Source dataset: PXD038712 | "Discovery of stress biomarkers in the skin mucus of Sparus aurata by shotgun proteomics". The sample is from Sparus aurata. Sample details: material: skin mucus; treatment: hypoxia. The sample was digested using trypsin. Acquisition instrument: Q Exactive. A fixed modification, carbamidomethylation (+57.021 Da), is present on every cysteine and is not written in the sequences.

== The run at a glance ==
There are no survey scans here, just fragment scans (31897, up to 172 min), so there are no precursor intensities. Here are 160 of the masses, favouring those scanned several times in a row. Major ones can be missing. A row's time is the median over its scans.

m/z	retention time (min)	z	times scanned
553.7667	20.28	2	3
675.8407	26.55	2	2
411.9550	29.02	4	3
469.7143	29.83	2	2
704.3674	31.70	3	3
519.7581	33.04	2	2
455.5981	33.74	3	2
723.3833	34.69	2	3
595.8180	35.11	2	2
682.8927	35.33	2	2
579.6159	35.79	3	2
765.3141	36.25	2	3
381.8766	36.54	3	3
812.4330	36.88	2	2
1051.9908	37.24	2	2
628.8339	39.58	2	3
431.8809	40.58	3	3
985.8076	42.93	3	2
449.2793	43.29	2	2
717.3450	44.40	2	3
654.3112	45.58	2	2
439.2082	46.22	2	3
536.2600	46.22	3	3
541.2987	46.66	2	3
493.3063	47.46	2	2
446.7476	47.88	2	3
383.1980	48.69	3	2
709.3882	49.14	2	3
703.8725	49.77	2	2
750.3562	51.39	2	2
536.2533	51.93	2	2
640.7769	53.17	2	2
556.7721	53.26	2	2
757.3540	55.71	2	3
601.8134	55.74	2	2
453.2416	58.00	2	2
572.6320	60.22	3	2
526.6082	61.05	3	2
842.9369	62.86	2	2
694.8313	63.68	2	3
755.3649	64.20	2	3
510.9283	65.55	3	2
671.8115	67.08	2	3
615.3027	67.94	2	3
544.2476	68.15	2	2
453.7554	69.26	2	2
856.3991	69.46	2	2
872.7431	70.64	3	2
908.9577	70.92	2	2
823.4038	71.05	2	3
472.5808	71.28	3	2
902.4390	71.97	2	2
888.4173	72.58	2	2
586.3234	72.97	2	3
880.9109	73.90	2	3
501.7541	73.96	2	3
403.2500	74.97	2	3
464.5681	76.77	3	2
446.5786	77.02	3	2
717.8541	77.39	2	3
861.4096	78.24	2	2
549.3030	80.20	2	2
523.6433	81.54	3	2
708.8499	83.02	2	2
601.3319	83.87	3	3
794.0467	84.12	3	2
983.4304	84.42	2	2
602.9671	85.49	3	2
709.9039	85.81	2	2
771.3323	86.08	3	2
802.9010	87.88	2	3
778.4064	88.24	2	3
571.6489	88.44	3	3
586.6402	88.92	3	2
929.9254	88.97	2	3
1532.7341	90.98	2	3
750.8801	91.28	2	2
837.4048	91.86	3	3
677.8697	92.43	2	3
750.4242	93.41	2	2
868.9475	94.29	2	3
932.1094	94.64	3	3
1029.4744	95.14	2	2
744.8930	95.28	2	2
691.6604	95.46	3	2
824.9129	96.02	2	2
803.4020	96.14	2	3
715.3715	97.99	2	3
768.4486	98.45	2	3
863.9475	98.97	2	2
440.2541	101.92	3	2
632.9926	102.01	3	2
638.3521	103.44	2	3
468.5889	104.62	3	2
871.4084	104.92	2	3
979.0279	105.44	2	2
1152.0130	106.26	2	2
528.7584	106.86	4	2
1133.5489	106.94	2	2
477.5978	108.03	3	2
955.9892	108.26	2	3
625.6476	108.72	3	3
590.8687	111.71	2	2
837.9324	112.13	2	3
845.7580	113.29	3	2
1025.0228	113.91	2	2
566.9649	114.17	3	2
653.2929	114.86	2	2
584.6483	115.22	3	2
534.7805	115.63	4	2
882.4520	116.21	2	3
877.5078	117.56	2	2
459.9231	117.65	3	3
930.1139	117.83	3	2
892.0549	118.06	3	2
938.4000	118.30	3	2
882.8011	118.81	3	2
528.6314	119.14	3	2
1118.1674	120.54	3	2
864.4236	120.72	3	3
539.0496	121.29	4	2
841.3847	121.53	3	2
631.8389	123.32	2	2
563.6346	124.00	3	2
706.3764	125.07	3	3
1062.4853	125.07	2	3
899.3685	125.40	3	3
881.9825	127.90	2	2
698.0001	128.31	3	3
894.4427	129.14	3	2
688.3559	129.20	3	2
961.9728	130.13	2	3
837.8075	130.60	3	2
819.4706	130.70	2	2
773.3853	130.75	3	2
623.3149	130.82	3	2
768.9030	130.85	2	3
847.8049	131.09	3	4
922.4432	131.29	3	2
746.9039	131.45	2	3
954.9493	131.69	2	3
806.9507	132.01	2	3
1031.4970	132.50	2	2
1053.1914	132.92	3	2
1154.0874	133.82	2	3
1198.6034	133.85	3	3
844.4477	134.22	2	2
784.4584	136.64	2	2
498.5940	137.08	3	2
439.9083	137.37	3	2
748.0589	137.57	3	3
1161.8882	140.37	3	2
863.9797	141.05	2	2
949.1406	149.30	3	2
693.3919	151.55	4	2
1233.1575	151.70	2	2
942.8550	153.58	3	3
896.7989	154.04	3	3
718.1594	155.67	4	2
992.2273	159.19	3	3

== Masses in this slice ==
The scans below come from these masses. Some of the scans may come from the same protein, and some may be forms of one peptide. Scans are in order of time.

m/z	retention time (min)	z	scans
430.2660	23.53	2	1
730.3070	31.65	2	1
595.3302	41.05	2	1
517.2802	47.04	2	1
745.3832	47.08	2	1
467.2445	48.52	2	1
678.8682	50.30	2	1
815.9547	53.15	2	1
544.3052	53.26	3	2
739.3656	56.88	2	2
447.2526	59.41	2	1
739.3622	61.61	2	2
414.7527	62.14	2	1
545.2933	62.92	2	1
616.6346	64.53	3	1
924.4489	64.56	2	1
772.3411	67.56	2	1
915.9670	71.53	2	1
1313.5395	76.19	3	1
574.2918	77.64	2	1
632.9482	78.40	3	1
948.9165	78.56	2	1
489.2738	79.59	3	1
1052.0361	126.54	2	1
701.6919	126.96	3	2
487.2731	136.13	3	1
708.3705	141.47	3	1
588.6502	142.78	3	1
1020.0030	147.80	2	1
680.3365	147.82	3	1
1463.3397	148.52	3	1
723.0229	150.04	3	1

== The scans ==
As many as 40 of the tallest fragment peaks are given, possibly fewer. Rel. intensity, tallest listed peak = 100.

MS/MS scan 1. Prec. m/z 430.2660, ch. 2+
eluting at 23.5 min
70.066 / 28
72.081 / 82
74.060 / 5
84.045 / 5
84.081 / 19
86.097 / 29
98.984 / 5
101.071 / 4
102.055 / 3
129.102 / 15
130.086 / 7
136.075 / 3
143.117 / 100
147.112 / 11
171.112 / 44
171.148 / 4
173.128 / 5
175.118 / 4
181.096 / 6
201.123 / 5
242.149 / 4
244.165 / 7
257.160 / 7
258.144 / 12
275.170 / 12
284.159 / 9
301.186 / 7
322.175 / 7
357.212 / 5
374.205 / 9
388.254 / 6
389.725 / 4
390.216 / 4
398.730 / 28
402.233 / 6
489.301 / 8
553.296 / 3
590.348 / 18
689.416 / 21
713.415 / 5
Annotated peaks: 147.112 y1 +K; 275.170 y2 +Q; 388.254 y3 +I; 489.301 y4 +T; 590.348 y5 +T; 689.416 y6 +V; 171.112 b2 +AV; 713.415 b7; 129.102 y1-H2O; 130.086 y1-NH3; 257.160 y2-H2O; 258.144 y2-NH3; 143.117 a2; 173.128 int(VT-CO); 201.123 int(VT); 242.149 int(IQ); 72.081 imm. V; 74.060 imm. T; 84.045 imm. Q-NH3; 84.081 imm. K-NH3; 86.097 imm. L/I; 101.071 imm. Q
Leading candidate: AVVTTIQK
Confidence in the match: almost certain, 99%

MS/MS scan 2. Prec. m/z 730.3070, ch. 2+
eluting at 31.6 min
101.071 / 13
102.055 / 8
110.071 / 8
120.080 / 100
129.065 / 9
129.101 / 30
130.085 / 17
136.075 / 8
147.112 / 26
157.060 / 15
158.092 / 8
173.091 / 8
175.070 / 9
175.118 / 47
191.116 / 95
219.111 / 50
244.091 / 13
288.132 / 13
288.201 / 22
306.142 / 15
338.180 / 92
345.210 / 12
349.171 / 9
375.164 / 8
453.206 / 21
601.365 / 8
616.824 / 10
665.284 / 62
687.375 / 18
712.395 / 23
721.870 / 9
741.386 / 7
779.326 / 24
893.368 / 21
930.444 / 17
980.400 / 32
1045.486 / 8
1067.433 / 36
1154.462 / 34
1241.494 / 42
Annotated peaks: 175.118 y1 +R; 338.180 y2 +Y; 453.206 y3 +D; 665.284 y5 +PD; 779.326 y6 +N; 893.368 y7 +N; 980.400 y8 +S; 1067.433 y9 +S; 1154.462 y10 +S; 1241.494 y11 +S; 219.111 b2 +AF; 306.142 b3 +S; 158.092 y1-NH3; 288.132 b3-H2O; 375.164 b4-H2O; 191.116 a2; 157.060 int(SS-H2O); 175.070 int(SS); 120.080 imm. F; 136.075 imm. Y
Leading candidate: AFSSSSNNPDDYR
Confidence in the match: almost certain, 99%

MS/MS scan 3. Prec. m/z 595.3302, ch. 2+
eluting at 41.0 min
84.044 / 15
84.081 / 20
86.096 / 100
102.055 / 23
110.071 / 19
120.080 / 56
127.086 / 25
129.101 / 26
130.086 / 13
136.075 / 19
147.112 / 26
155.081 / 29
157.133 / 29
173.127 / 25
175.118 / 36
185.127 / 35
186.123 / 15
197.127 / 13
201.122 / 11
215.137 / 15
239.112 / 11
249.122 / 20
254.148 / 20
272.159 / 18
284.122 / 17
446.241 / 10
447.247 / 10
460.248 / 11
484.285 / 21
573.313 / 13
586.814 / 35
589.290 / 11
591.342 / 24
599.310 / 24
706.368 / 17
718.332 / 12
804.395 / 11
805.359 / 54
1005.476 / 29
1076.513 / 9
Annotated peaks: 175.118 y1 +R; 591.342 y5; 706.368 y6 +D; 484.285 b4; 599.310 b5 +D; 460.248 y4-H2O; 586.814 parent-NH3++; 86.096 imm. L/I
Leading candidate: RVLDDLTTTR
Confidence in the match: highly likely, 90%

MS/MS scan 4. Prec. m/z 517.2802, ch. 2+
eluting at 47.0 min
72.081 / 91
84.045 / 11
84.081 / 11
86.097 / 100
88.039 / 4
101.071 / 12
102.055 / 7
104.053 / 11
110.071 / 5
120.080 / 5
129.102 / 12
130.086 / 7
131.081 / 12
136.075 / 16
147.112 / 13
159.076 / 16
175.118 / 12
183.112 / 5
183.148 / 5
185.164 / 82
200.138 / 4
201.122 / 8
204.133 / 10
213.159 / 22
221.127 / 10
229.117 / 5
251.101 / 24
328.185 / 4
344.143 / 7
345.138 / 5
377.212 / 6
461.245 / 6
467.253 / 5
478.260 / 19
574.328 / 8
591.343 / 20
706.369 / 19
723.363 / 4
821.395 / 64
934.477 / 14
Relative to scan 3, the neutral mass is about 156.10 Da lighter. Recurring here: scan 3's y1, y5 and y6. Moved by the same mass: that scan's b4 to 328.185 (b3 here).
Annotated peaks: 175.118 y1 +R; 377.212 y3 +TT; 478.260 y4 +T; 591.343 y5 +L; 706.369 y6 +D; 821.395 y7 +D; 934.477 y8 +L; 213.159 b2 +VL; 328.185 b3 +D; 185.164 a2; 201.122 int(LD-CO); 229.117 int(LD); 344.143 int(LDD); 72.081 imm. V; 86.097 imm. L/I; 88.039 imm. D
Leading candidate: VLDDLTTTR
Confidence in the match: almost certain, 99%

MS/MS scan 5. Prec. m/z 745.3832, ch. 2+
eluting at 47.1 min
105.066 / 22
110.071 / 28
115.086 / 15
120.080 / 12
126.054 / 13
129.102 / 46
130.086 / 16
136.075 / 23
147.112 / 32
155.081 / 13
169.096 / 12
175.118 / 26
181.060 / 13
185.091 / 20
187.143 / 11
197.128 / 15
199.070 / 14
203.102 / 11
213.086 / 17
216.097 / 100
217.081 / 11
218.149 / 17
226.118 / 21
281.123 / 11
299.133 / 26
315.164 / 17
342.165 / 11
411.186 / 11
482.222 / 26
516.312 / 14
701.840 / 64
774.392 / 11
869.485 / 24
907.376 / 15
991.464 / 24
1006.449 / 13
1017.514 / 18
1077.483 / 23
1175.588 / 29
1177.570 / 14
Annotated peaks: 147.112 y1 +K; 218.149 y2 +A; 774.392 y7; 1017.514 y10 +GSV; 1175.588 y12 +SA; 216.097 b2 +SQ; 315.164 b3 +V; 129.102 y1-H2O; 130.086 y1-NH3; 199.070 b2-NH3
Leading candidate: SQVSAGSVNVEVDAK
Confidence in the match: highly likely, 90%

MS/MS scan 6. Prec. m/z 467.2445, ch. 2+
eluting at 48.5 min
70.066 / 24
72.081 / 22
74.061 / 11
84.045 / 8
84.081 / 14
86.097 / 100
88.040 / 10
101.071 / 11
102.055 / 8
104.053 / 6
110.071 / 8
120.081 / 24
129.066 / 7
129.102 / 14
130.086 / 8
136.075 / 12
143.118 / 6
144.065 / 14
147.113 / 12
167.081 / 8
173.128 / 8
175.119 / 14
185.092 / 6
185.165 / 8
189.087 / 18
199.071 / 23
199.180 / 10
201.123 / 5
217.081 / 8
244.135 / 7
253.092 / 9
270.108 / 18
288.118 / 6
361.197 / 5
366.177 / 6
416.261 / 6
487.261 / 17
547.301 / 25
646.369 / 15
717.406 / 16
Annotated peaks: 175.119 y1 +R; 416.261 y3 +QL; 547.301 y4 +M; 646.369 y5 +V; 717.406 y6 +A; 217.081 b2 +DT; 288.118 b3 +A; 199.071 b2-H2O; 270.108 b3-H2O; 88.040 a1; 189.087 a2; 72.081 imm. V; 74.061 imm. T; 84.045 imm. Q-NH3; 86.097 imm. L/I; 101.071 imm. Q; 104.053 imm. M
Leading candidate: DTAVMQLR
Confidence in the match: almost certain, 99%

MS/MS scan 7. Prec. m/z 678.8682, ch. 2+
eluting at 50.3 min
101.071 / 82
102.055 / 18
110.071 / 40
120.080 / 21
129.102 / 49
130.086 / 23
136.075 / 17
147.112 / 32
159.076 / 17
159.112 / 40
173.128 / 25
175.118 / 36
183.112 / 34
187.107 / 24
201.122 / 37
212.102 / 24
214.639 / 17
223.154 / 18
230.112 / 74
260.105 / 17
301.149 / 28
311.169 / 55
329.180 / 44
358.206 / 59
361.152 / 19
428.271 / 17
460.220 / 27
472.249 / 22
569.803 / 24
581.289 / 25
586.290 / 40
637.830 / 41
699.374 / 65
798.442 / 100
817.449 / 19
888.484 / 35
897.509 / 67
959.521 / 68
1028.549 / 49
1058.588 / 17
Annotated peaks: 147.112 y1 +K; 358.206 y3 +PN; 472.249 y4 +N; 586.290 y5 +N; 699.374 y6 +L; 798.442 y7 +V; 897.509 y8 +V; 1028.549 y9 +M; 201.122 b2 +VT; 329.180 b3 +Q; 460.220 b4 +M; 129.102 y1-H2O; 130.086 y1-NH3; 183.112 b2-H2O; 311.169 b3-H2O; 173.128 a2; 212.102 int(NP); 230.112 int(TQ); 260.105 int(QM); 361.152 int(TQM); 101.071 imm. Q
Leading candidate: VTQMVVLNNPNK
Confidence in the match: almost certain, 99%

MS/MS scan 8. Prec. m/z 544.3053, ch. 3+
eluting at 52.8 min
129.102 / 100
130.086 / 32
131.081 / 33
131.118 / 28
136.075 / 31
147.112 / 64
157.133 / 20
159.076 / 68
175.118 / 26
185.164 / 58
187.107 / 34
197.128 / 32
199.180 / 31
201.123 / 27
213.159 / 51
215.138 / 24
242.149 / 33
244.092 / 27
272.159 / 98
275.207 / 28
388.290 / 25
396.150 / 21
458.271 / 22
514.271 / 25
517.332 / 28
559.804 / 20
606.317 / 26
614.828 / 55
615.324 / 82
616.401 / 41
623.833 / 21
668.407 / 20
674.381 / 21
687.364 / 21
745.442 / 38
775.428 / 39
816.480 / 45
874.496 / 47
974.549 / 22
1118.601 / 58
Annotated peaks: 147.112 y1 +K; 275.207 y2 +K; 388.290 y3 +L; 517.332 y4 +E; 616.401 y5 +V; 745.442 y6 +E; 816.480 y7 +A; 974.549 y9 +GT; 1118.601 y11 +GS; 559.804 y11++; 623.833 y12++ +Q; 159.076 b2 +TG; 272.159 b3 +L; 129.102 y1-H2O; 130.086 y1-NH3; 614.828 y12-H2O++; 615.324 y12-NH3++; 131.081 a2; 242.149 int(IQ)
Leading candidate: TGLIQGSGTAEVELKK
Confidence in the match: almost certain, 99%

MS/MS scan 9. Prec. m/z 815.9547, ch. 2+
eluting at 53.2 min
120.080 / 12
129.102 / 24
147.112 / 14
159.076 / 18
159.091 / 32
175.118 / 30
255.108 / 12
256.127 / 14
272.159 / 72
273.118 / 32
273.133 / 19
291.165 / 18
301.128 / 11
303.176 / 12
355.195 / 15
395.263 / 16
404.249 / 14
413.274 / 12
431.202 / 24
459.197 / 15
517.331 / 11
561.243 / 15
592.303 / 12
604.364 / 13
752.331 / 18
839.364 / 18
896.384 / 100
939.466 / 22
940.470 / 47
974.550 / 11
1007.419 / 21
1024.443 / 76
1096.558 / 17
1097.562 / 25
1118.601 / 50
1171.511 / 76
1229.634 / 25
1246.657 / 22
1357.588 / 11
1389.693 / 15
The same neutral mass as scan 8, at another charge and at about the same time. The peaks in common include scan 8's b2, b3, y1, y4, y9 and y11.
Annotated peaks: 147.112 y1 +K; 517.331 y4 +ELK; 974.550 y9; 1118.601 y11 +GS; 1246.657 y12 +Q; 159.076 b2 +TG; 272.159 b3 +L; 129.102 y1-H2O; 1229.634 y12-NH3; 1096.558 b12-H2O
Leading candidate: TGLIQGSGTAEVELKK
Confidence in the match: highly likely, 90%
Likely co-fragmented peptide: ASNWFQGSCSTTQR (2+, m/z 815.36): 175.118 y1; 273.118 b3; 303.176 y2; 459.197 b4; 592.303 y5; 752.331 y6; 839.364 y7; 896.384 y8; 1024.443 y9; 1171.511 y10; 1357.588 y11

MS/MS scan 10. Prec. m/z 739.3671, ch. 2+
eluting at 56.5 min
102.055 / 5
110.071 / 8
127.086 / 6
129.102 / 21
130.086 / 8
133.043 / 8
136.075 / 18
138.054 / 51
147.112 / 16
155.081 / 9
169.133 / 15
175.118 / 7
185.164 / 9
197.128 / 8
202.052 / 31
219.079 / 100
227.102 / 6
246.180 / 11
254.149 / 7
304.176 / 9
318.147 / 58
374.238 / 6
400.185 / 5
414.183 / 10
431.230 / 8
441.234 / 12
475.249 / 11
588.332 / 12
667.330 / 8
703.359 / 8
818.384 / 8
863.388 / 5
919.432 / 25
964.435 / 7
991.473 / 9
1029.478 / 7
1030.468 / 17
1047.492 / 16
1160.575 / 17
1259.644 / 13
Annotated peaks: 175.118 y1 +R; 588.332 y4 +QRE; 919.432 y7 +EMA; 1047.492 y8 +Q; 1160.575 y9 +L; 155.081 b2 +GP; 318.147 b3 +Y; 431.230 b4 +L; 1029.478 y8-H2O; 1030.468 y8-NH3; 127.086 a2; 102.055 imm. E; 136.075 imm. Y
Leading candidate: GPYLQEMAQRER
Confidence in the match: almost certain, 99%

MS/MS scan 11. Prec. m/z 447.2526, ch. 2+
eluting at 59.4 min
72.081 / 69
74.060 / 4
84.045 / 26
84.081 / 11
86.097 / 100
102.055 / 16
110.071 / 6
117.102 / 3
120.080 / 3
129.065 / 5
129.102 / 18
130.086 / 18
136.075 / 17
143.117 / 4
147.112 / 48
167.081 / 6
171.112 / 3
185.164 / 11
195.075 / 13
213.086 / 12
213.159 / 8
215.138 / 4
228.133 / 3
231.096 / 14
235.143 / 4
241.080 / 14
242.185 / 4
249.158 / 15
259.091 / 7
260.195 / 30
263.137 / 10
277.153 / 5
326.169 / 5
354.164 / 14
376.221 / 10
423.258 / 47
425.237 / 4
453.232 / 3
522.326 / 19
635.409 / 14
Annotated peaks: 147.112 y1 +K; 260.195 y2 +L; 423.258 y3 +Y; 522.326 y4 +V; 635.409 y5 +L; 259.091 b2 +EE; 129.102 y1-H2O; 130.086 y1-NH3; 242.185 y2-H2O; 241.080 b2-H2O; 354.164 b3-H2O; 453.232 b4-H2O; 102.055 a1; 231.096 a2; 185.164 int(LV-CO); 213.159 int(LV); 235.143 int(VY-CO); 249.158 int(YL-CO); 263.137 int(VY); 277.153 int(YL); 376.221 int(LVY); 72.081 imm. V; 84.045 imm. E-H2O; 84.081 imm. K-NH3; 86.097 imm. L/I; 136.075 imm. Y
Leading candidate: EELVYLK
Confidence in the match: almost certain, 99%

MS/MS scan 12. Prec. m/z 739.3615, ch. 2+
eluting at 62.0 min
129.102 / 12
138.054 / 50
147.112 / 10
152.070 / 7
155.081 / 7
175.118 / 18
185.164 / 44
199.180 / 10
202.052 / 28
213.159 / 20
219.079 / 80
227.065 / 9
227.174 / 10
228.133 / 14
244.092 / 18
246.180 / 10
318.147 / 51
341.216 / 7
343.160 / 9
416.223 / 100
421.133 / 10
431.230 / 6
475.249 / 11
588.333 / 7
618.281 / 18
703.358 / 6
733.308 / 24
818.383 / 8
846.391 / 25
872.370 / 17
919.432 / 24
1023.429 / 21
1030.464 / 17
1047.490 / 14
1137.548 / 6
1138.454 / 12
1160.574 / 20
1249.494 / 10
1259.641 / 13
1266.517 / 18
The same precursor as scan 10, but 6 min later. Recurring here: scan 10's b2, b3, b4, y1, y7, y8 and y9.
Annotated peaks: 175.118 y1 +R; 919.432 y7; 1047.490 y8 +Q; 1160.574 y9 +L; 155.081 b2 +GP; 318.147 b3 +Y; 431.230 b4 +L; 1030.464 y8-NH3
Leading candidate: GPYLQEMAQRER
Confidence in the match: more likely than not, 80%
Other contenders: something unlisted (less likely, 20%)

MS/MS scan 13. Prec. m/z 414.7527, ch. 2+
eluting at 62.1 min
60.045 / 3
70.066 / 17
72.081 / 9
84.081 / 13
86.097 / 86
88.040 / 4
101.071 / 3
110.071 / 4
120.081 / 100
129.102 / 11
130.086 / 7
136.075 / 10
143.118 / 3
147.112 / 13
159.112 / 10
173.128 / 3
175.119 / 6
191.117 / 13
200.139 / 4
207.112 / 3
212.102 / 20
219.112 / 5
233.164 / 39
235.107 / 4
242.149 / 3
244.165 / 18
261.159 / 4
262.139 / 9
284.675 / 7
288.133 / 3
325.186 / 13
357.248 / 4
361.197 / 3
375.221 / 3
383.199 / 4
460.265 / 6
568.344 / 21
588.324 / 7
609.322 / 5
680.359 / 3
Annotated peaks: none made
Leading candidate: none found

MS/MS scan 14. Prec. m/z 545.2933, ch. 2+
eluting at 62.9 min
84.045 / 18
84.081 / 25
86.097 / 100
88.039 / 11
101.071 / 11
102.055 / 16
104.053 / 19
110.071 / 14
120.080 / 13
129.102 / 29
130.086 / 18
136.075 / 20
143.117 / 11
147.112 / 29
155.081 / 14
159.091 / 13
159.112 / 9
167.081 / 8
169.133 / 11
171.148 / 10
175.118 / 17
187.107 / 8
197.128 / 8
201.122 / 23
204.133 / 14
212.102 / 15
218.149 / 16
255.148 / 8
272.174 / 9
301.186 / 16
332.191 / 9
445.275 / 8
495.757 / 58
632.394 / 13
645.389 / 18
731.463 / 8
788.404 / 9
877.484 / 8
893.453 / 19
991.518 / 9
Annotated peaks: 147.112 y1 +K; 218.149 y2 +A; 893.453 y8; 495.757 y9++ +P; 197.128 b2 +VP; 129.102 y1-H2O; 130.086 y1-NH3; 201.122 y2-NH3; 169.133 a2; 155.081 int(PG); 84.081 imm. K-NH3; 86.097 imm. L/I; 104.053 imm. M
Leading candidate: VPGCTMLLAK
Confidence in the match: highly likely, 90%

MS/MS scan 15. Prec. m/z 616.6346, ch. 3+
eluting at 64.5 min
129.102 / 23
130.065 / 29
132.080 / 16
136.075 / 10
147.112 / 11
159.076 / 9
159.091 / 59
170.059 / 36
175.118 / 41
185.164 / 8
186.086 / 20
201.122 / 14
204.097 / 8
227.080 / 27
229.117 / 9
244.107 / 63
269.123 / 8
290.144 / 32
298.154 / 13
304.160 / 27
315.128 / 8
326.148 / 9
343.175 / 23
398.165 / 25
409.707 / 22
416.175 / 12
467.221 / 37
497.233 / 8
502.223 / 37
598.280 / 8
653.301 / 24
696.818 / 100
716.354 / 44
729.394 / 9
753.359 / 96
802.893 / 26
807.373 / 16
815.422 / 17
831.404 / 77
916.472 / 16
Annotated peaks: 175.118 y1 +R; 304.160 y2 +E; 409.707 y6++; 467.221 y7++ +D; 653.301 y11++; 696.818 y12++ +S; 753.359 y13++ +I; 802.893 y14++ +V; 831.404 y15++ +G; 244.107 b2 +WG; 343.175 b3 +V; 416.175 y3-NH3; 159.076 int(SA); 201.122 int(IS); 159.091 imm. W
Leading candidate: WGVISASVDDRTQEER
Confidence in the match: almost certain, 99%

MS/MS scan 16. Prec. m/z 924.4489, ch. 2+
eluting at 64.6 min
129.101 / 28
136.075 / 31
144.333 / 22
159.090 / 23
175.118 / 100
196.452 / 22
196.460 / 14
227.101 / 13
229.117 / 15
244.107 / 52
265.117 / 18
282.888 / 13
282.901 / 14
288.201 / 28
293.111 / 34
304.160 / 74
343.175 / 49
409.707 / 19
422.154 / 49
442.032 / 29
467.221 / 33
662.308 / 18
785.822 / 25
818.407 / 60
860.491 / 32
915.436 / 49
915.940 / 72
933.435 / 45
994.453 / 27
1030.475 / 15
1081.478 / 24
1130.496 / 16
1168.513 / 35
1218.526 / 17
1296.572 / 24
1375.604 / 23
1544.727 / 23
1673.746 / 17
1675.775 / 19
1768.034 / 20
Same neutral mass as scan 15, in a different charge state and at about the same time. Recurring here: that scan's b2, b3, y1 and y2.
Annotated peaks: 175.118 y1 +R; 304.160 y2 +E; 662.308 y5 +TQE; 818.407 y6 +R; 933.435 y7 +D; 244.107 b2 +WG; 343.175 b3 +V; 1030.475 b10; 1544.727 b14; 1130.496 y9-NH3; 1375.604 y12-NH3; 915.436 parent-H2O++; 159.090 imm. W; 915.940 parent-H2O++ 13C
Leading candidate: WGVISASVDDRTQEER
Confidence in the match: highly likely, 90%

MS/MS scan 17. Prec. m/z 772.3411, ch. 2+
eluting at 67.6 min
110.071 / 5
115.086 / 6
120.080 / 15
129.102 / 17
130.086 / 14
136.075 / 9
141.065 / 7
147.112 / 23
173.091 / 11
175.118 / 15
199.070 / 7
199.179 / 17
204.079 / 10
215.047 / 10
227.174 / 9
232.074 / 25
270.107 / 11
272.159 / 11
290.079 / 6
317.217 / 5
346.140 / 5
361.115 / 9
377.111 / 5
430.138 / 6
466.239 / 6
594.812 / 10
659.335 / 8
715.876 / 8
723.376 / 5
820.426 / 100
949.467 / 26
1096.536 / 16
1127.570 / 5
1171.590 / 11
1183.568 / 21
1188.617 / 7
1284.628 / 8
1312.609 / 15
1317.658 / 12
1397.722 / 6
Annotated peaks: 175.118 y1 +R; 466.239 y3 +QY; 723.376 y6 +GSI; 820.426 y7 +P; 949.467 y8 +E; 1096.536 y9 +F; 1183.568 y10 +S; 1312.609 y11 +E; 232.074 b2 +AC; 361.115 b3 +E; 430.138 b4-H2O; 204.079 a2; 290.079 int(CE); 377.111 int(CES); 120.080 imm. F; 136.075 imm. Y
Leading candidate: ACESFEPGSIQYR
Confidence in the match: almost certain, 99%

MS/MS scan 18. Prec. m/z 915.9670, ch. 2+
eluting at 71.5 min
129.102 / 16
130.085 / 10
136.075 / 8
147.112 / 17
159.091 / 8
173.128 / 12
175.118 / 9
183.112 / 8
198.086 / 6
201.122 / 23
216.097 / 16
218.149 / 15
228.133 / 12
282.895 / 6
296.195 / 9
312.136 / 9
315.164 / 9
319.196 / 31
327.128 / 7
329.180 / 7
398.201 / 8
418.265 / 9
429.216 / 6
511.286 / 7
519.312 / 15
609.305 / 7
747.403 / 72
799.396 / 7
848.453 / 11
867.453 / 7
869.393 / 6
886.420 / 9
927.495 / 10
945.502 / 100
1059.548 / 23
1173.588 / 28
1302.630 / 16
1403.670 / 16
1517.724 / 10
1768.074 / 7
Annotated peaks: 147.112 y1 +K; 218.149 y2 +A; 319.196 y3 +T; 418.265 y4 +V; 519.312 y5 +T; 747.403 y7 +PM; 848.453 y8 +T; 945.502 y9 +P; 1059.548 y10 +N; 1173.588 y11 +N; 1302.630 y12 +E; 1403.670 y13 +T; 1517.724 y14 +N; 201.122 b2 +LS; 886.420 b8; 129.102 y1-H2O; 130.085 y1-NH3; 927.495 y9-H2O; 183.112 b2-H2O; 296.195 b3-H2O; 511.286 b5-H2O; 869.393 b8-NH3; 173.128 a2; 198.086 int(NT-H2O); 216.097 int(NT); 228.133 int(IN); 315.164 int(SIN); 329.180 int(INT); 429.216 int(PMTV)
Leading candidate: LSINTENNPTPMTVTAK
Confidence in the match: almost certain, 99%

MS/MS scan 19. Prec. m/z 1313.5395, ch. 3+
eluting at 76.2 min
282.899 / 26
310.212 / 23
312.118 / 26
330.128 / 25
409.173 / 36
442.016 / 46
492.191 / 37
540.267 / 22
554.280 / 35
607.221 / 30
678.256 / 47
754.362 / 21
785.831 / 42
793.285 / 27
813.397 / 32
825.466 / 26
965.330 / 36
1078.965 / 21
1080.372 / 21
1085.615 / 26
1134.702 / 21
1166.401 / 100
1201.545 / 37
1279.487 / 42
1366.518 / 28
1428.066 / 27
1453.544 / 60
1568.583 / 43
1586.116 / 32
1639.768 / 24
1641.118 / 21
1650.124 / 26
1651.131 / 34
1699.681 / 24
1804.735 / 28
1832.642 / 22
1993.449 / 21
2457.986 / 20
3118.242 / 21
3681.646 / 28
Annotated peaks: 492.191 y4; 607.221 y5 +D; 678.256 y6 +A; 793.285 y7 +D; 965.330 y9 +GD; 1166.401 y11 +SN; 1279.487 y12 +I; 1366.518 y13 +S; 1453.544 y14 +S; 1568.583 y15 +D; 1428.066 y28++; 1650.124 y32++; 1699.681 y33++ +V; 1804.735 y35++ +PL; 330.128 b3 +EAE; 540.267 b5 +PL; 1641.118 y32-H2O++; 312.118 b3-H2O; 409.173 b4-H2O; 310.212 int(PLV); 554.280 int(PLVED)
Leading candidate: EAEPLVEDAEATSHTDAGDTTTQDSSISNGDDADDDDK selected as M+1
Confidence in the match: highly likely, 90%

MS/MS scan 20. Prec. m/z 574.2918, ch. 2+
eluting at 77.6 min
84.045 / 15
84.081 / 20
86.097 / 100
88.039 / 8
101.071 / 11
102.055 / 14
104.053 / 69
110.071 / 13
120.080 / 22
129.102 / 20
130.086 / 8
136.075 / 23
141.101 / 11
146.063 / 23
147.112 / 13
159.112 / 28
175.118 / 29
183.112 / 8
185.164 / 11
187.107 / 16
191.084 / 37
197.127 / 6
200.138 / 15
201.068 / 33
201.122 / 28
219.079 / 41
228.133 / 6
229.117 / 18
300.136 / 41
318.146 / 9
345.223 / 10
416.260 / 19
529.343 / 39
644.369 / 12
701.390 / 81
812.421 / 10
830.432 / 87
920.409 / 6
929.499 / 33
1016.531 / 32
Annotated peaks: 175.118 y1 +R; 345.223 y3 +GL; 416.260 y4 +A; 529.343 y5 +I; 644.369 y6 +D; 701.390 y7 +G; 830.432 y8 +E; 929.499 y9 +V; 1016.531 y10 +S; 219.079 b2 +MS; 318.146 b3 +V; 812.421 y8-H2O; 201.068 b2-H2O; 300.136 b3-H2O; 191.084 a2; 159.112 int(SV-CO); 187.107 int(SV); 201.122 int(VE-CO); 229.117 int(VE); 84.045 imm. E-H2O; 86.097 imm. L/I; 88.039 imm. D; 102.055 imm. E; 104.053 imm. M
Leading candidate: MSVEGDIAGLR
Confidence in the match: almost certain, 99%

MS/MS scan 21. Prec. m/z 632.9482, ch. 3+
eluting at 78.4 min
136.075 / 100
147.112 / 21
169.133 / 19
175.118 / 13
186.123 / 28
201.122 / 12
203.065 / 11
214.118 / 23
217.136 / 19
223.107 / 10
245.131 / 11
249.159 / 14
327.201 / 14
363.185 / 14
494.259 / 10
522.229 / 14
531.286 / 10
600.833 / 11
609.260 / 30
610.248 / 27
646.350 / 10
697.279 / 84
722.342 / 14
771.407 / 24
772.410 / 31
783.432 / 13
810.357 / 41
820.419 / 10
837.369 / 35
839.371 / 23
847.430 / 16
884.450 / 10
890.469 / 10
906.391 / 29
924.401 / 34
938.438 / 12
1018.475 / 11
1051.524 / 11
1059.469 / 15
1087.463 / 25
Annotated peaks: 147.112 y1 +K; 363.185 y3 +SE; 610.248 y5 +SC; 697.279 y6 +S; 810.357 y7 +L; 522.229 b4; 609.260 b5 +S; 722.342 b6 +I; 837.369 b7 +D; 924.401 b8 +S; 1087.463 b9 +Y; 906.391 b8-H2O; 1059.469 a9; 201.122 int(SI); 203.065 int(DS); 136.075 imm. Y
Leading candidate: SRYDSIDSYLSSCSEK
Confidence in the match: almost certain, 99%

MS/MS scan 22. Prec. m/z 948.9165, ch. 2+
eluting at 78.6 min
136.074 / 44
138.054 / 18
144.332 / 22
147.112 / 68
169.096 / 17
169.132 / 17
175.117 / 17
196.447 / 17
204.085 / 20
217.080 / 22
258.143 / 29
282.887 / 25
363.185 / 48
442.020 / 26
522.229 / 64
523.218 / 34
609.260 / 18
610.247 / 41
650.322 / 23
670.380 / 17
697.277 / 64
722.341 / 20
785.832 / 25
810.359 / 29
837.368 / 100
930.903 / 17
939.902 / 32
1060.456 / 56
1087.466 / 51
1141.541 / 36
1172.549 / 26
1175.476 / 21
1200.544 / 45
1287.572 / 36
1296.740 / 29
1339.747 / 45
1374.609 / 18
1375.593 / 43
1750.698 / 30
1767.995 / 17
The same neutral mass as scan 21, at another charge and at about the same time. Shared peaks include scan 21's b6, b7, b9, y1, y3, y5, y6 and y7.
Annotated peaks: 147.112 y1 +K; 363.185 y3 +SE; 523.218 y4 +C; 610.247 y5 +S; 697.277 y6 +S; 810.359 y7 +L; 1060.456 y9 +SY; 1175.476 y10 +D; 1375.593 y12 +SI; 522.229 b4; 609.260 b5 +S; 722.341 b6 +I; 837.368 b7 +D; 1087.466 b9 +SY; 1200.544 b10 +L; 1287.572 b11 +S; 1374.609 b12 +S; 1750.698 b15 +CSE; 258.143 y2-H2O; 1172.549 a10; 939.902 parent-H2O++; 217.080 int(SE); 136.074 imm. Y
Leading candidate: SRYDSIDSYLSSCSEK
Confidence in the match: almost certain, 99%

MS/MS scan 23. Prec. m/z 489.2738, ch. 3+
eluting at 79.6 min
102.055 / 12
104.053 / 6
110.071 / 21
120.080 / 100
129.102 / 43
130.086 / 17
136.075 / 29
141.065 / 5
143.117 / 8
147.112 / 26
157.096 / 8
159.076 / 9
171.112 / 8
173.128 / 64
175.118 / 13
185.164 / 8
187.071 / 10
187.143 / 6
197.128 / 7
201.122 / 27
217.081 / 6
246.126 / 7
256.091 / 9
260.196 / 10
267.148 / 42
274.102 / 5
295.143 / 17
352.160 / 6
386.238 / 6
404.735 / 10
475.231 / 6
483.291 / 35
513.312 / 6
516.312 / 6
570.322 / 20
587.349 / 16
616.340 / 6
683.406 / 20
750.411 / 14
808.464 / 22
Annotated peaks: 147.112 y1 +K; 808.464 y7; 404.735 y7++; 201.122 b2 +SL; 129.102 y1-H2O; 130.086 y1-NH3; 173.128 a2; 256.091 int(GES-H2O); 274.102 int(GES); 102.055 imm. E; 110.071 imm. H
Leading candidate: SLLGESAPSLHLNK
Confidence in the match: about even, 60%
Other contenders: VGIGGMEAKVYTLK (less likely, 10%); something unlisted (less likely, 30%)
Different peptides fit this precursor.

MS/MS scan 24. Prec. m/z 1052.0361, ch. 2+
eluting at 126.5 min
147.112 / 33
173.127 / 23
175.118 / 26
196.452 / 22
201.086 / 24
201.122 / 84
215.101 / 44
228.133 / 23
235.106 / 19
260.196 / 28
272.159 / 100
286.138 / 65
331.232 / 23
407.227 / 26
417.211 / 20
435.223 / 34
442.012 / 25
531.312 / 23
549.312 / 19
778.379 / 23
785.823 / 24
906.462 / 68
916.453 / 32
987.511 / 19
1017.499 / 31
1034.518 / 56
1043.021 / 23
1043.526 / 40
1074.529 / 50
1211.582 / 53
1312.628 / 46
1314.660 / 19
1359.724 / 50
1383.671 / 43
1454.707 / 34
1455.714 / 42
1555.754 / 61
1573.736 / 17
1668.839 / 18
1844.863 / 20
Annotated peaks: 147.112 y1 +K; 260.196 y2 +L; 331.232 y3 +A; 531.312 y5 +AE; 1017.499 y9; 1074.529 y10 +G; 1211.582 y11 +H; 1312.628 y12 +T; 1383.671 y13 +A; 1454.707 y14 +A; 1555.754 y15 +T; 778.379 y15++; 1668.839 y16 +L; 916.453 y17++ +Y; 201.122 b2 +SL; 272.159 b3 +A; 435.223 b4 +Y; 1314.660 b13; 417.211 b4-H2O; 173.127 a2; 407.227 a4; 1043.021 parent-H2O++; 1043.526 parent-NH3++; 201.086 int(EA); 235.106 int(AY); 286.138 int(GLD); 1455.714 y14 13C
Leading candidate: SLAYLTAATHGLDEEAEALK
Confidence in the match: almost certain, 99%

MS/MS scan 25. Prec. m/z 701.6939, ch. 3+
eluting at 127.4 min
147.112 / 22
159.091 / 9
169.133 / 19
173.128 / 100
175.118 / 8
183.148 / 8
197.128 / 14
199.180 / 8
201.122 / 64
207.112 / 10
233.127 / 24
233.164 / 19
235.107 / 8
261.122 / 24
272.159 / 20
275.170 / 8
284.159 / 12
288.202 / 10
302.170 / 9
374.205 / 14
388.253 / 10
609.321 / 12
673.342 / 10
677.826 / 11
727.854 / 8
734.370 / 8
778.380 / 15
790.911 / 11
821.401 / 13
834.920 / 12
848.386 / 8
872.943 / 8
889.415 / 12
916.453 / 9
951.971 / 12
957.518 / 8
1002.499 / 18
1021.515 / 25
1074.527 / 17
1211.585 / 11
Same neutral mass as scan 24, in a different charge state. The peaks in common include that scan's b2, b3, y1, y10, y11, y15++ and y17++.
Annotated peaks: 147.112 y1 +K; 1074.527 y10; 1211.585 y11 +H; 727.854 y14++ +AAT; 778.380 y15++ +T; 834.920 y16++ +L; 916.453 y17++ +Y; 951.971 y18++ +A; 201.122 b2 +SL; 272.159 b3 +A; 173.128 a2; 207.112 int(AY-CO); 235.107 int(AY)
Leading candidate: SLAYLTAATHGLDEEAEALK
Confidence in the match: highly likely, 90%

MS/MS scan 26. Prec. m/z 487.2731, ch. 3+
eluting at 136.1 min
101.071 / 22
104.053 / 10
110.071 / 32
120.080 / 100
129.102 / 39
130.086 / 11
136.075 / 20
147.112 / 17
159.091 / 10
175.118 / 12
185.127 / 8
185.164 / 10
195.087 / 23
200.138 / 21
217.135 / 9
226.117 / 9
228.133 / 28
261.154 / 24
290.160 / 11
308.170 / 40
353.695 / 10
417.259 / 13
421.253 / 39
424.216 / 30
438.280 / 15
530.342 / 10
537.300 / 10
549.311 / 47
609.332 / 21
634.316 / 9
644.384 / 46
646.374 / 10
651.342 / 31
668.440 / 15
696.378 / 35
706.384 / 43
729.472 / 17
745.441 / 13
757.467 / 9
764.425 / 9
Annotated peaks: 147.112 y1 +K; 261.154 y2 +N; 424.216 y3 +Y; 537.300 y4 +I; 651.342 y5 +N; 764.425 y6 +L; 195.087 b2 +HG; 308.170 b3 +I; 421.253 b4 +I; 549.311 b5 +Q; 696.378 b6 +F; 129.102 y1-H2O; 130.086 y1-NH3; 634.316 y5-NH3; 290.160 b3-H2O; 200.138 int(LN-CO); 228.133 int(LN); 101.071 imm. Q; 110.071 imm. H; 120.080 imm. F; 136.075 imm. Y
Leading candidate: HGIIQFLNIYNK
Confidence in the match: almost certain, 99%

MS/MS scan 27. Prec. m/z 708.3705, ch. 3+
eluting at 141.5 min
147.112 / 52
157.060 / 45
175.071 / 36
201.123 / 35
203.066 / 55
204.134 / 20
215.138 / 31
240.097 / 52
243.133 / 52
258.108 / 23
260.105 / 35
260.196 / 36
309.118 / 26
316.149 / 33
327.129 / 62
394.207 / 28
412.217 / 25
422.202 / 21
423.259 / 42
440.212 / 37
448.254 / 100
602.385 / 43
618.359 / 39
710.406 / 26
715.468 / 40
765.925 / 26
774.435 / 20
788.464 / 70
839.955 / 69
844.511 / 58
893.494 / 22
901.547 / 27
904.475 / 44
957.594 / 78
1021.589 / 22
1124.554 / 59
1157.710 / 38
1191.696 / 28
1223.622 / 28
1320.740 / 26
Relative to scan 11, this peptide measures about 1229.60 Da heavier. Recurring here: that scan's y1, y2 and y3.
Annotated peaks: 147.112 y1 +K; 260.196 y2 +L; 423.259 y3 +Y; 893.494 y7; 1021.589 y8 +K; 1191.696 y10 +GL; 1320.740 y11 +E; 710.406 y12++ +V; 774.435 y13++ +Q; 839.955 y14++ +M; 904.475 y15++ +E; 203.066 b2 +SD; 316.149 b3 +L; 765.925 y13-NH3++; 175.071 a2
Leading candidate: SDLEMQVEGLKEELVYLK
Confidence in the match: almost certain, 99%
Likely co-fragmented peptide: KLPNDINEAEVIGLGLPFGK (3+, m/z 708.73): 204.134 y2; 448.254 y4; 618.359 y6; 788.464 y8; 901.547 y9; 1124.554 b10; 1223.622 b11

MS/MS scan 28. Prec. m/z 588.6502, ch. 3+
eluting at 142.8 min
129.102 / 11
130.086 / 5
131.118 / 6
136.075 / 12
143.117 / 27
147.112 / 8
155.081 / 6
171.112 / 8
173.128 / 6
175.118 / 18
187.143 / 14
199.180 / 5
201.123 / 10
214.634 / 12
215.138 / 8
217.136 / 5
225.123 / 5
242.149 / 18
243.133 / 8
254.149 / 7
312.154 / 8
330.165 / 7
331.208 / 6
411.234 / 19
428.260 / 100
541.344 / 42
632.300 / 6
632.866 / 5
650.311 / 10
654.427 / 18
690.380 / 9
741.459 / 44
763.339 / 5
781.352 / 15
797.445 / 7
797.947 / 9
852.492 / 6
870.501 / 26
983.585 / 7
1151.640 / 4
Annotated peaks: 175.118 y1 +R; 331.208 y3 +GV; 428.260 y4 +P; 214.634 y4++; 541.344 y5 +L; 654.427 y6 +L; 741.459 y7 +S; 870.501 y8 +E; 983.585 y9 +L; 242.149 b2 +IQ; 650.311 b6; 781.352 b7 +M; 411.234 y4-NH3; 852.492 y8-H2O; 225.123 b2-NH3; 632.300 b6-H2O; 763.339 b7-H2O; 155.081 int(PG); 173.128 int(SL-CO); 201.123 int(SL); 215.138 int(LE-CO); 243.133 int(LE); 254.149 int(PGV); 312.154 int(LES-H2O); 330.165 int(LES); 136.075 imm. Y
Leading candidate: IQYSSAMLESLLPGVR
Confidence in the match: almost certain, 99%

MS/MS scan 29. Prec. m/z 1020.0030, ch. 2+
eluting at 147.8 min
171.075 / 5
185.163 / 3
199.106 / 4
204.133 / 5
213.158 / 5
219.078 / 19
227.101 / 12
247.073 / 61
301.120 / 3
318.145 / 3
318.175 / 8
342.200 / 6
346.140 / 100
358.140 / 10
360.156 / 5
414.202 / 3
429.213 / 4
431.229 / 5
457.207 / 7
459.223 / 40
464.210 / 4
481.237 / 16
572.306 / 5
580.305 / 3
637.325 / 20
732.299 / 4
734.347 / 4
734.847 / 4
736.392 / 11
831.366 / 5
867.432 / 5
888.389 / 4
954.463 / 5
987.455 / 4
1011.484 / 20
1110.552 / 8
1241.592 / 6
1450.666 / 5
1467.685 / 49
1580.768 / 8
Annotated peaks: 204.133 y2 +GK; 318.175 y3 +N; 481.237 y4 +Y; 580.305 y5 +V; 637.325 y6 +G; 736.392 y7 +V; 867.432 y8 +M; 954.463 y9 +S; 1011.484 y10 +G; 1110.552 y11 +V; 1241.592 y12 +M; 1467.685 y14 +PE; 734.347 y14++; 1580.768 y15 +L; 247.073 b2 +DM; 346.140 b3 +V; 459.223 b4 +I; 572.306 b5 +L; 464.210 y4-NH3; 1450.666 y14-NH3; 219.078 a2; 318.145 a3; 431.229 a4; 185.163 int(VI-CO); 199.106 int(PE-CO); 213.158 int(VI); 227.101 int(PE); 358.140 int(PEM); 360.156 int(EMV); 457.207 int(PEMV); 734.847 y14++ 13C
Leading candidate: DMVILPEMVGSMVGVYNGK
Confidence in the match: almost certain, 99%

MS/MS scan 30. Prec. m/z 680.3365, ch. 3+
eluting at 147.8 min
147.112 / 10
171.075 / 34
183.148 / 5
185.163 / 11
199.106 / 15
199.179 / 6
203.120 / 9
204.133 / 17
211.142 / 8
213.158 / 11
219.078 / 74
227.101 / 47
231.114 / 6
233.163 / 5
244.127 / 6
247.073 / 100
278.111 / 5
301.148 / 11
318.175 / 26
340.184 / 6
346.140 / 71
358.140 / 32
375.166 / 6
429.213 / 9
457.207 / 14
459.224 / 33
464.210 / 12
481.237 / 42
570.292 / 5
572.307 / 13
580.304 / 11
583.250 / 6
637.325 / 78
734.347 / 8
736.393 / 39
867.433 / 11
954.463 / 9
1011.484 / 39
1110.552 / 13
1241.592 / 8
Same neutral mass as scan 29, at another charge and at about the same time. Shared peaks include that scan's y6, y7, y8, y9, y10, y11, y12 and y14++.
Annotated peaks: 147.112 y1 +K; 204.133 y2 +G; 318.175 y3 +N; 481.237 y4 +Y; 580.304 y5 +V; 637.325 y6 +G; 736.393 y7 +V; 867.433 y8 +M; 954.463 y9 +S; 1011.484 y10 +G; 1110.552 y11 +V; 1241.592 y12 +M; 734.347 y14++ +PE; 247.073 b2 +DM; 346.140 b3 +V; 459.224 b4 +I; 572.307 b5 +L; 301.148 y3-NH3; 464.210 y4-NH3; 219.078 a2; 183.148 int(LP-CO); 185.163 int(VI-CO); 199.106 int(PE-CO); 203.120 int(MV-CO); 211.142 int(LP); 213.158 int(VI); 227.101 int(PE); 231.114 int(MV); 244.127 int(VGS); 278.111 int(YN); 340.184 int(LPE); 358.140 int(PEM); 375.166 int(MVGS); 457.207 int(PEMV)
Leading candidate: DMVILPEMVGSMVGVYNGK
Confidence in the match: almost certain, 99%

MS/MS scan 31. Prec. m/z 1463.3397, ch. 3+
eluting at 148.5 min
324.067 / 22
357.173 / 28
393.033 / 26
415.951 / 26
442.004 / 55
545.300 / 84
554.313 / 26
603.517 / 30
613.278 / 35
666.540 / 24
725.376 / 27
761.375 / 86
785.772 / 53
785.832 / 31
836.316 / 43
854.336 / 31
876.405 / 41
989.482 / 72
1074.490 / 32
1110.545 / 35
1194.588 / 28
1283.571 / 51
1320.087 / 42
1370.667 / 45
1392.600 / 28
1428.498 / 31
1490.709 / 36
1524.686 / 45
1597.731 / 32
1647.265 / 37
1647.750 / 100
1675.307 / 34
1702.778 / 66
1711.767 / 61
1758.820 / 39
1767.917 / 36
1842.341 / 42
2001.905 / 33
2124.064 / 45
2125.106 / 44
Annotated peaks: 545.300 y5; 761.375 y7 +SE; 876.405 y8 +D; 989.482 y9 +I; 1490.709 y13; 1758.820 y15 +HM; 1074.490 y18++ +FLE; 1283.571 y22++; 854.336 b8; 836.316 b8-H2O
Leading candidate: TQDM(+15.99)GSAFIQTQQLNAAMADTFLEHMCLLDIDSEPTTAR selected as M+1
Confidence in the match: less likely, 35%
Other contenders: TQDM(+15.99)GSAFIQTQQLN(+0.98)AAMADTFLEHMCLLDIDSEPTTAR (less likely, 15%); something unlisted (about even, 50%)
Either deamidation, or the instrument picked a heavier isotope.

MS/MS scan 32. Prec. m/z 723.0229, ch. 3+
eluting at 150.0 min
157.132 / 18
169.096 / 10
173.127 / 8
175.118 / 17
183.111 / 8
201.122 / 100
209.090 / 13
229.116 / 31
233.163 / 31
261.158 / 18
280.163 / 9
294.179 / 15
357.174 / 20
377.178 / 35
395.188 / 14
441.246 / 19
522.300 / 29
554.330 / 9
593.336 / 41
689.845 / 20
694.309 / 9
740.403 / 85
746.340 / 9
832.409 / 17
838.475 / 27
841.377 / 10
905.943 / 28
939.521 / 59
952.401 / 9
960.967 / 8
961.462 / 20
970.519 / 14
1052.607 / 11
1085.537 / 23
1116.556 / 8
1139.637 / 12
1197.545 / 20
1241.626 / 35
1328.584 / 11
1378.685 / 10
Annotated peaks: 175.118 y1 +R; 522.300 y4 +SFI; 593.336 y5 +A; 740.403 y6 +F; 970.519 y8 +MV; 1085.537 y9 +D; 1241.626 y11 +GV; 1378.685 y12 +H; 689.845 y12++; 832.409 y15++ +GVE; 905.943 y16++ +F; 229.116 b2 +DL; 357.174 b3 +Q; 1197.545 b11; 1328.584 b12 +M; 960.967 y17-H2O++; 961.462 y17-NH3++; 201.122 a2; 233.163 int(FI-CO); 261.158 int(FI)
Leading candidate: DLQFGVEHGVDMVFASFIR
Confidence in the match: almost certain, 99%

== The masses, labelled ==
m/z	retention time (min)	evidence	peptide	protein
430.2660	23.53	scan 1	AVVTTIQK	Keratin 97 (A0A671TRP5) (or a close relative)
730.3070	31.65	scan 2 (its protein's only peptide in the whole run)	AFSSSSNNPDDYR	stat5a (rests on one peptide)
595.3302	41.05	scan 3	RVLDDLTTTR	Keratin 97 (A0A671TRP5) (or a close relative)
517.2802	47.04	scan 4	VLDDLTTTR	Keratin 97 (A0A671TRP5) (or a close relative)
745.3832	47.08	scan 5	SQVSAGSVNVEVDAK	Keratin 97 (A0A671TRP5) (or a close relative)
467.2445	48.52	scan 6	DTAVMQLR	COPA
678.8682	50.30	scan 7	VTQMVVLNNPNK	AP1G2
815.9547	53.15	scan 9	TGLIQGSGTAEVELKK	PKM
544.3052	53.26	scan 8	TGLIQGSGTAEVELKK	PKM
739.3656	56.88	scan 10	GPYLQEMAQRER	VPS54
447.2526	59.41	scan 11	EELVYLK	Keratin 97 (A0A671TRP5) (or a close relative)
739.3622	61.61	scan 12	GPYLQEMAQRER (uncertain)	VPS54, if the peptide is right
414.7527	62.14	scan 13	unassigned	-
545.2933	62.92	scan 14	VPGCTMLLAK	ALDH6A1
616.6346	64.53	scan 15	WGVISASVDDRTQEER	GCLC
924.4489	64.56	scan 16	WGVISASVDDRTQEER	GCLC
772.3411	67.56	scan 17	ACESFEPGSIQYR	PKM
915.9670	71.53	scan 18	LSINTENNPTPMTVTAK	Complement C3-like (A0A671XQY0)
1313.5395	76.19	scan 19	EAEPLVEDAEATSHTDAGDTTTQDSSISNGDDADDDDK selected as M+1	UBFD1
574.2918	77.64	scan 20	MSVEGDIAGLR	Keratin 97 (A0A671TRP5) (or a close relative)
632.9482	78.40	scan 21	SRYDSIDSYLSSCSEK	GCLC
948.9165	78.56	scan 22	SRYDSIDSYLSSCSEK	GCLC
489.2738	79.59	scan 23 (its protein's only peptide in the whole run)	SLLGESAPSLHLNK (uncertain)	AGFG1, if the peptide is right (rests on one peptide)
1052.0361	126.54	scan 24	SLAYLTAATHGLDEEAEALK	COPA
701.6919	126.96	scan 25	SLAYLTAATHGLDEEAEALK	COPA
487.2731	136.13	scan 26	HGIIQFLNIYNK	GCLC
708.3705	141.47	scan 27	SDLEMQVEGLKEELVYLK	Keratin 97 (A0A671TRP5) (or a close relative)
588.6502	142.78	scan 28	IQYSSAMLESLLPGVR	NPEPPS
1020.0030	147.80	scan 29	DMVILPEMVGSMVGVYNGK	RPS15
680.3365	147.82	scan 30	DMVILPEMVGSMVGVYNGK	RPS15
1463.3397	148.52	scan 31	TQDM(+15.99)GSAFIQTQQLNAAMADTFLEHMCLLDIDSEPTTAR selected as M+1 (only a guess)	PKM, if the peptide is right
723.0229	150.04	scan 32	DLQFGVEHGVDMVFASFIR	PKM

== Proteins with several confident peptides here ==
- Scans 1, 3, 4, 5, 11, 20 and 27: 7 peptides of Keratin 97 (LOC115578798, A0A671TRP5). These scans cover residues 164-202, 214-228 and 380-387 of its 430 residues.
- Scans 6, 24 and 25: 2 peptides of Coatomer subunit alpha (COPA, A0A671W9R9). These scans cover residues 351-358 and 756-775 of its 1222 residues.
- Scans 8, 9, 17 and 32: 3 peptides of Pyruvate kinase (PKM, A0A671VT28). These scans cover residues 116-128, 143-158 and 250-268 of its 553 residues. Scan 31 may belong here too.
- Scans 15, 16, 21, 22 and 26: 3 peptides of Glutamate--cysteine ligase (GCLC, A0A671YMF6). These scans cover residues 25-36, 298-313 and 328-343 of its 624 residues.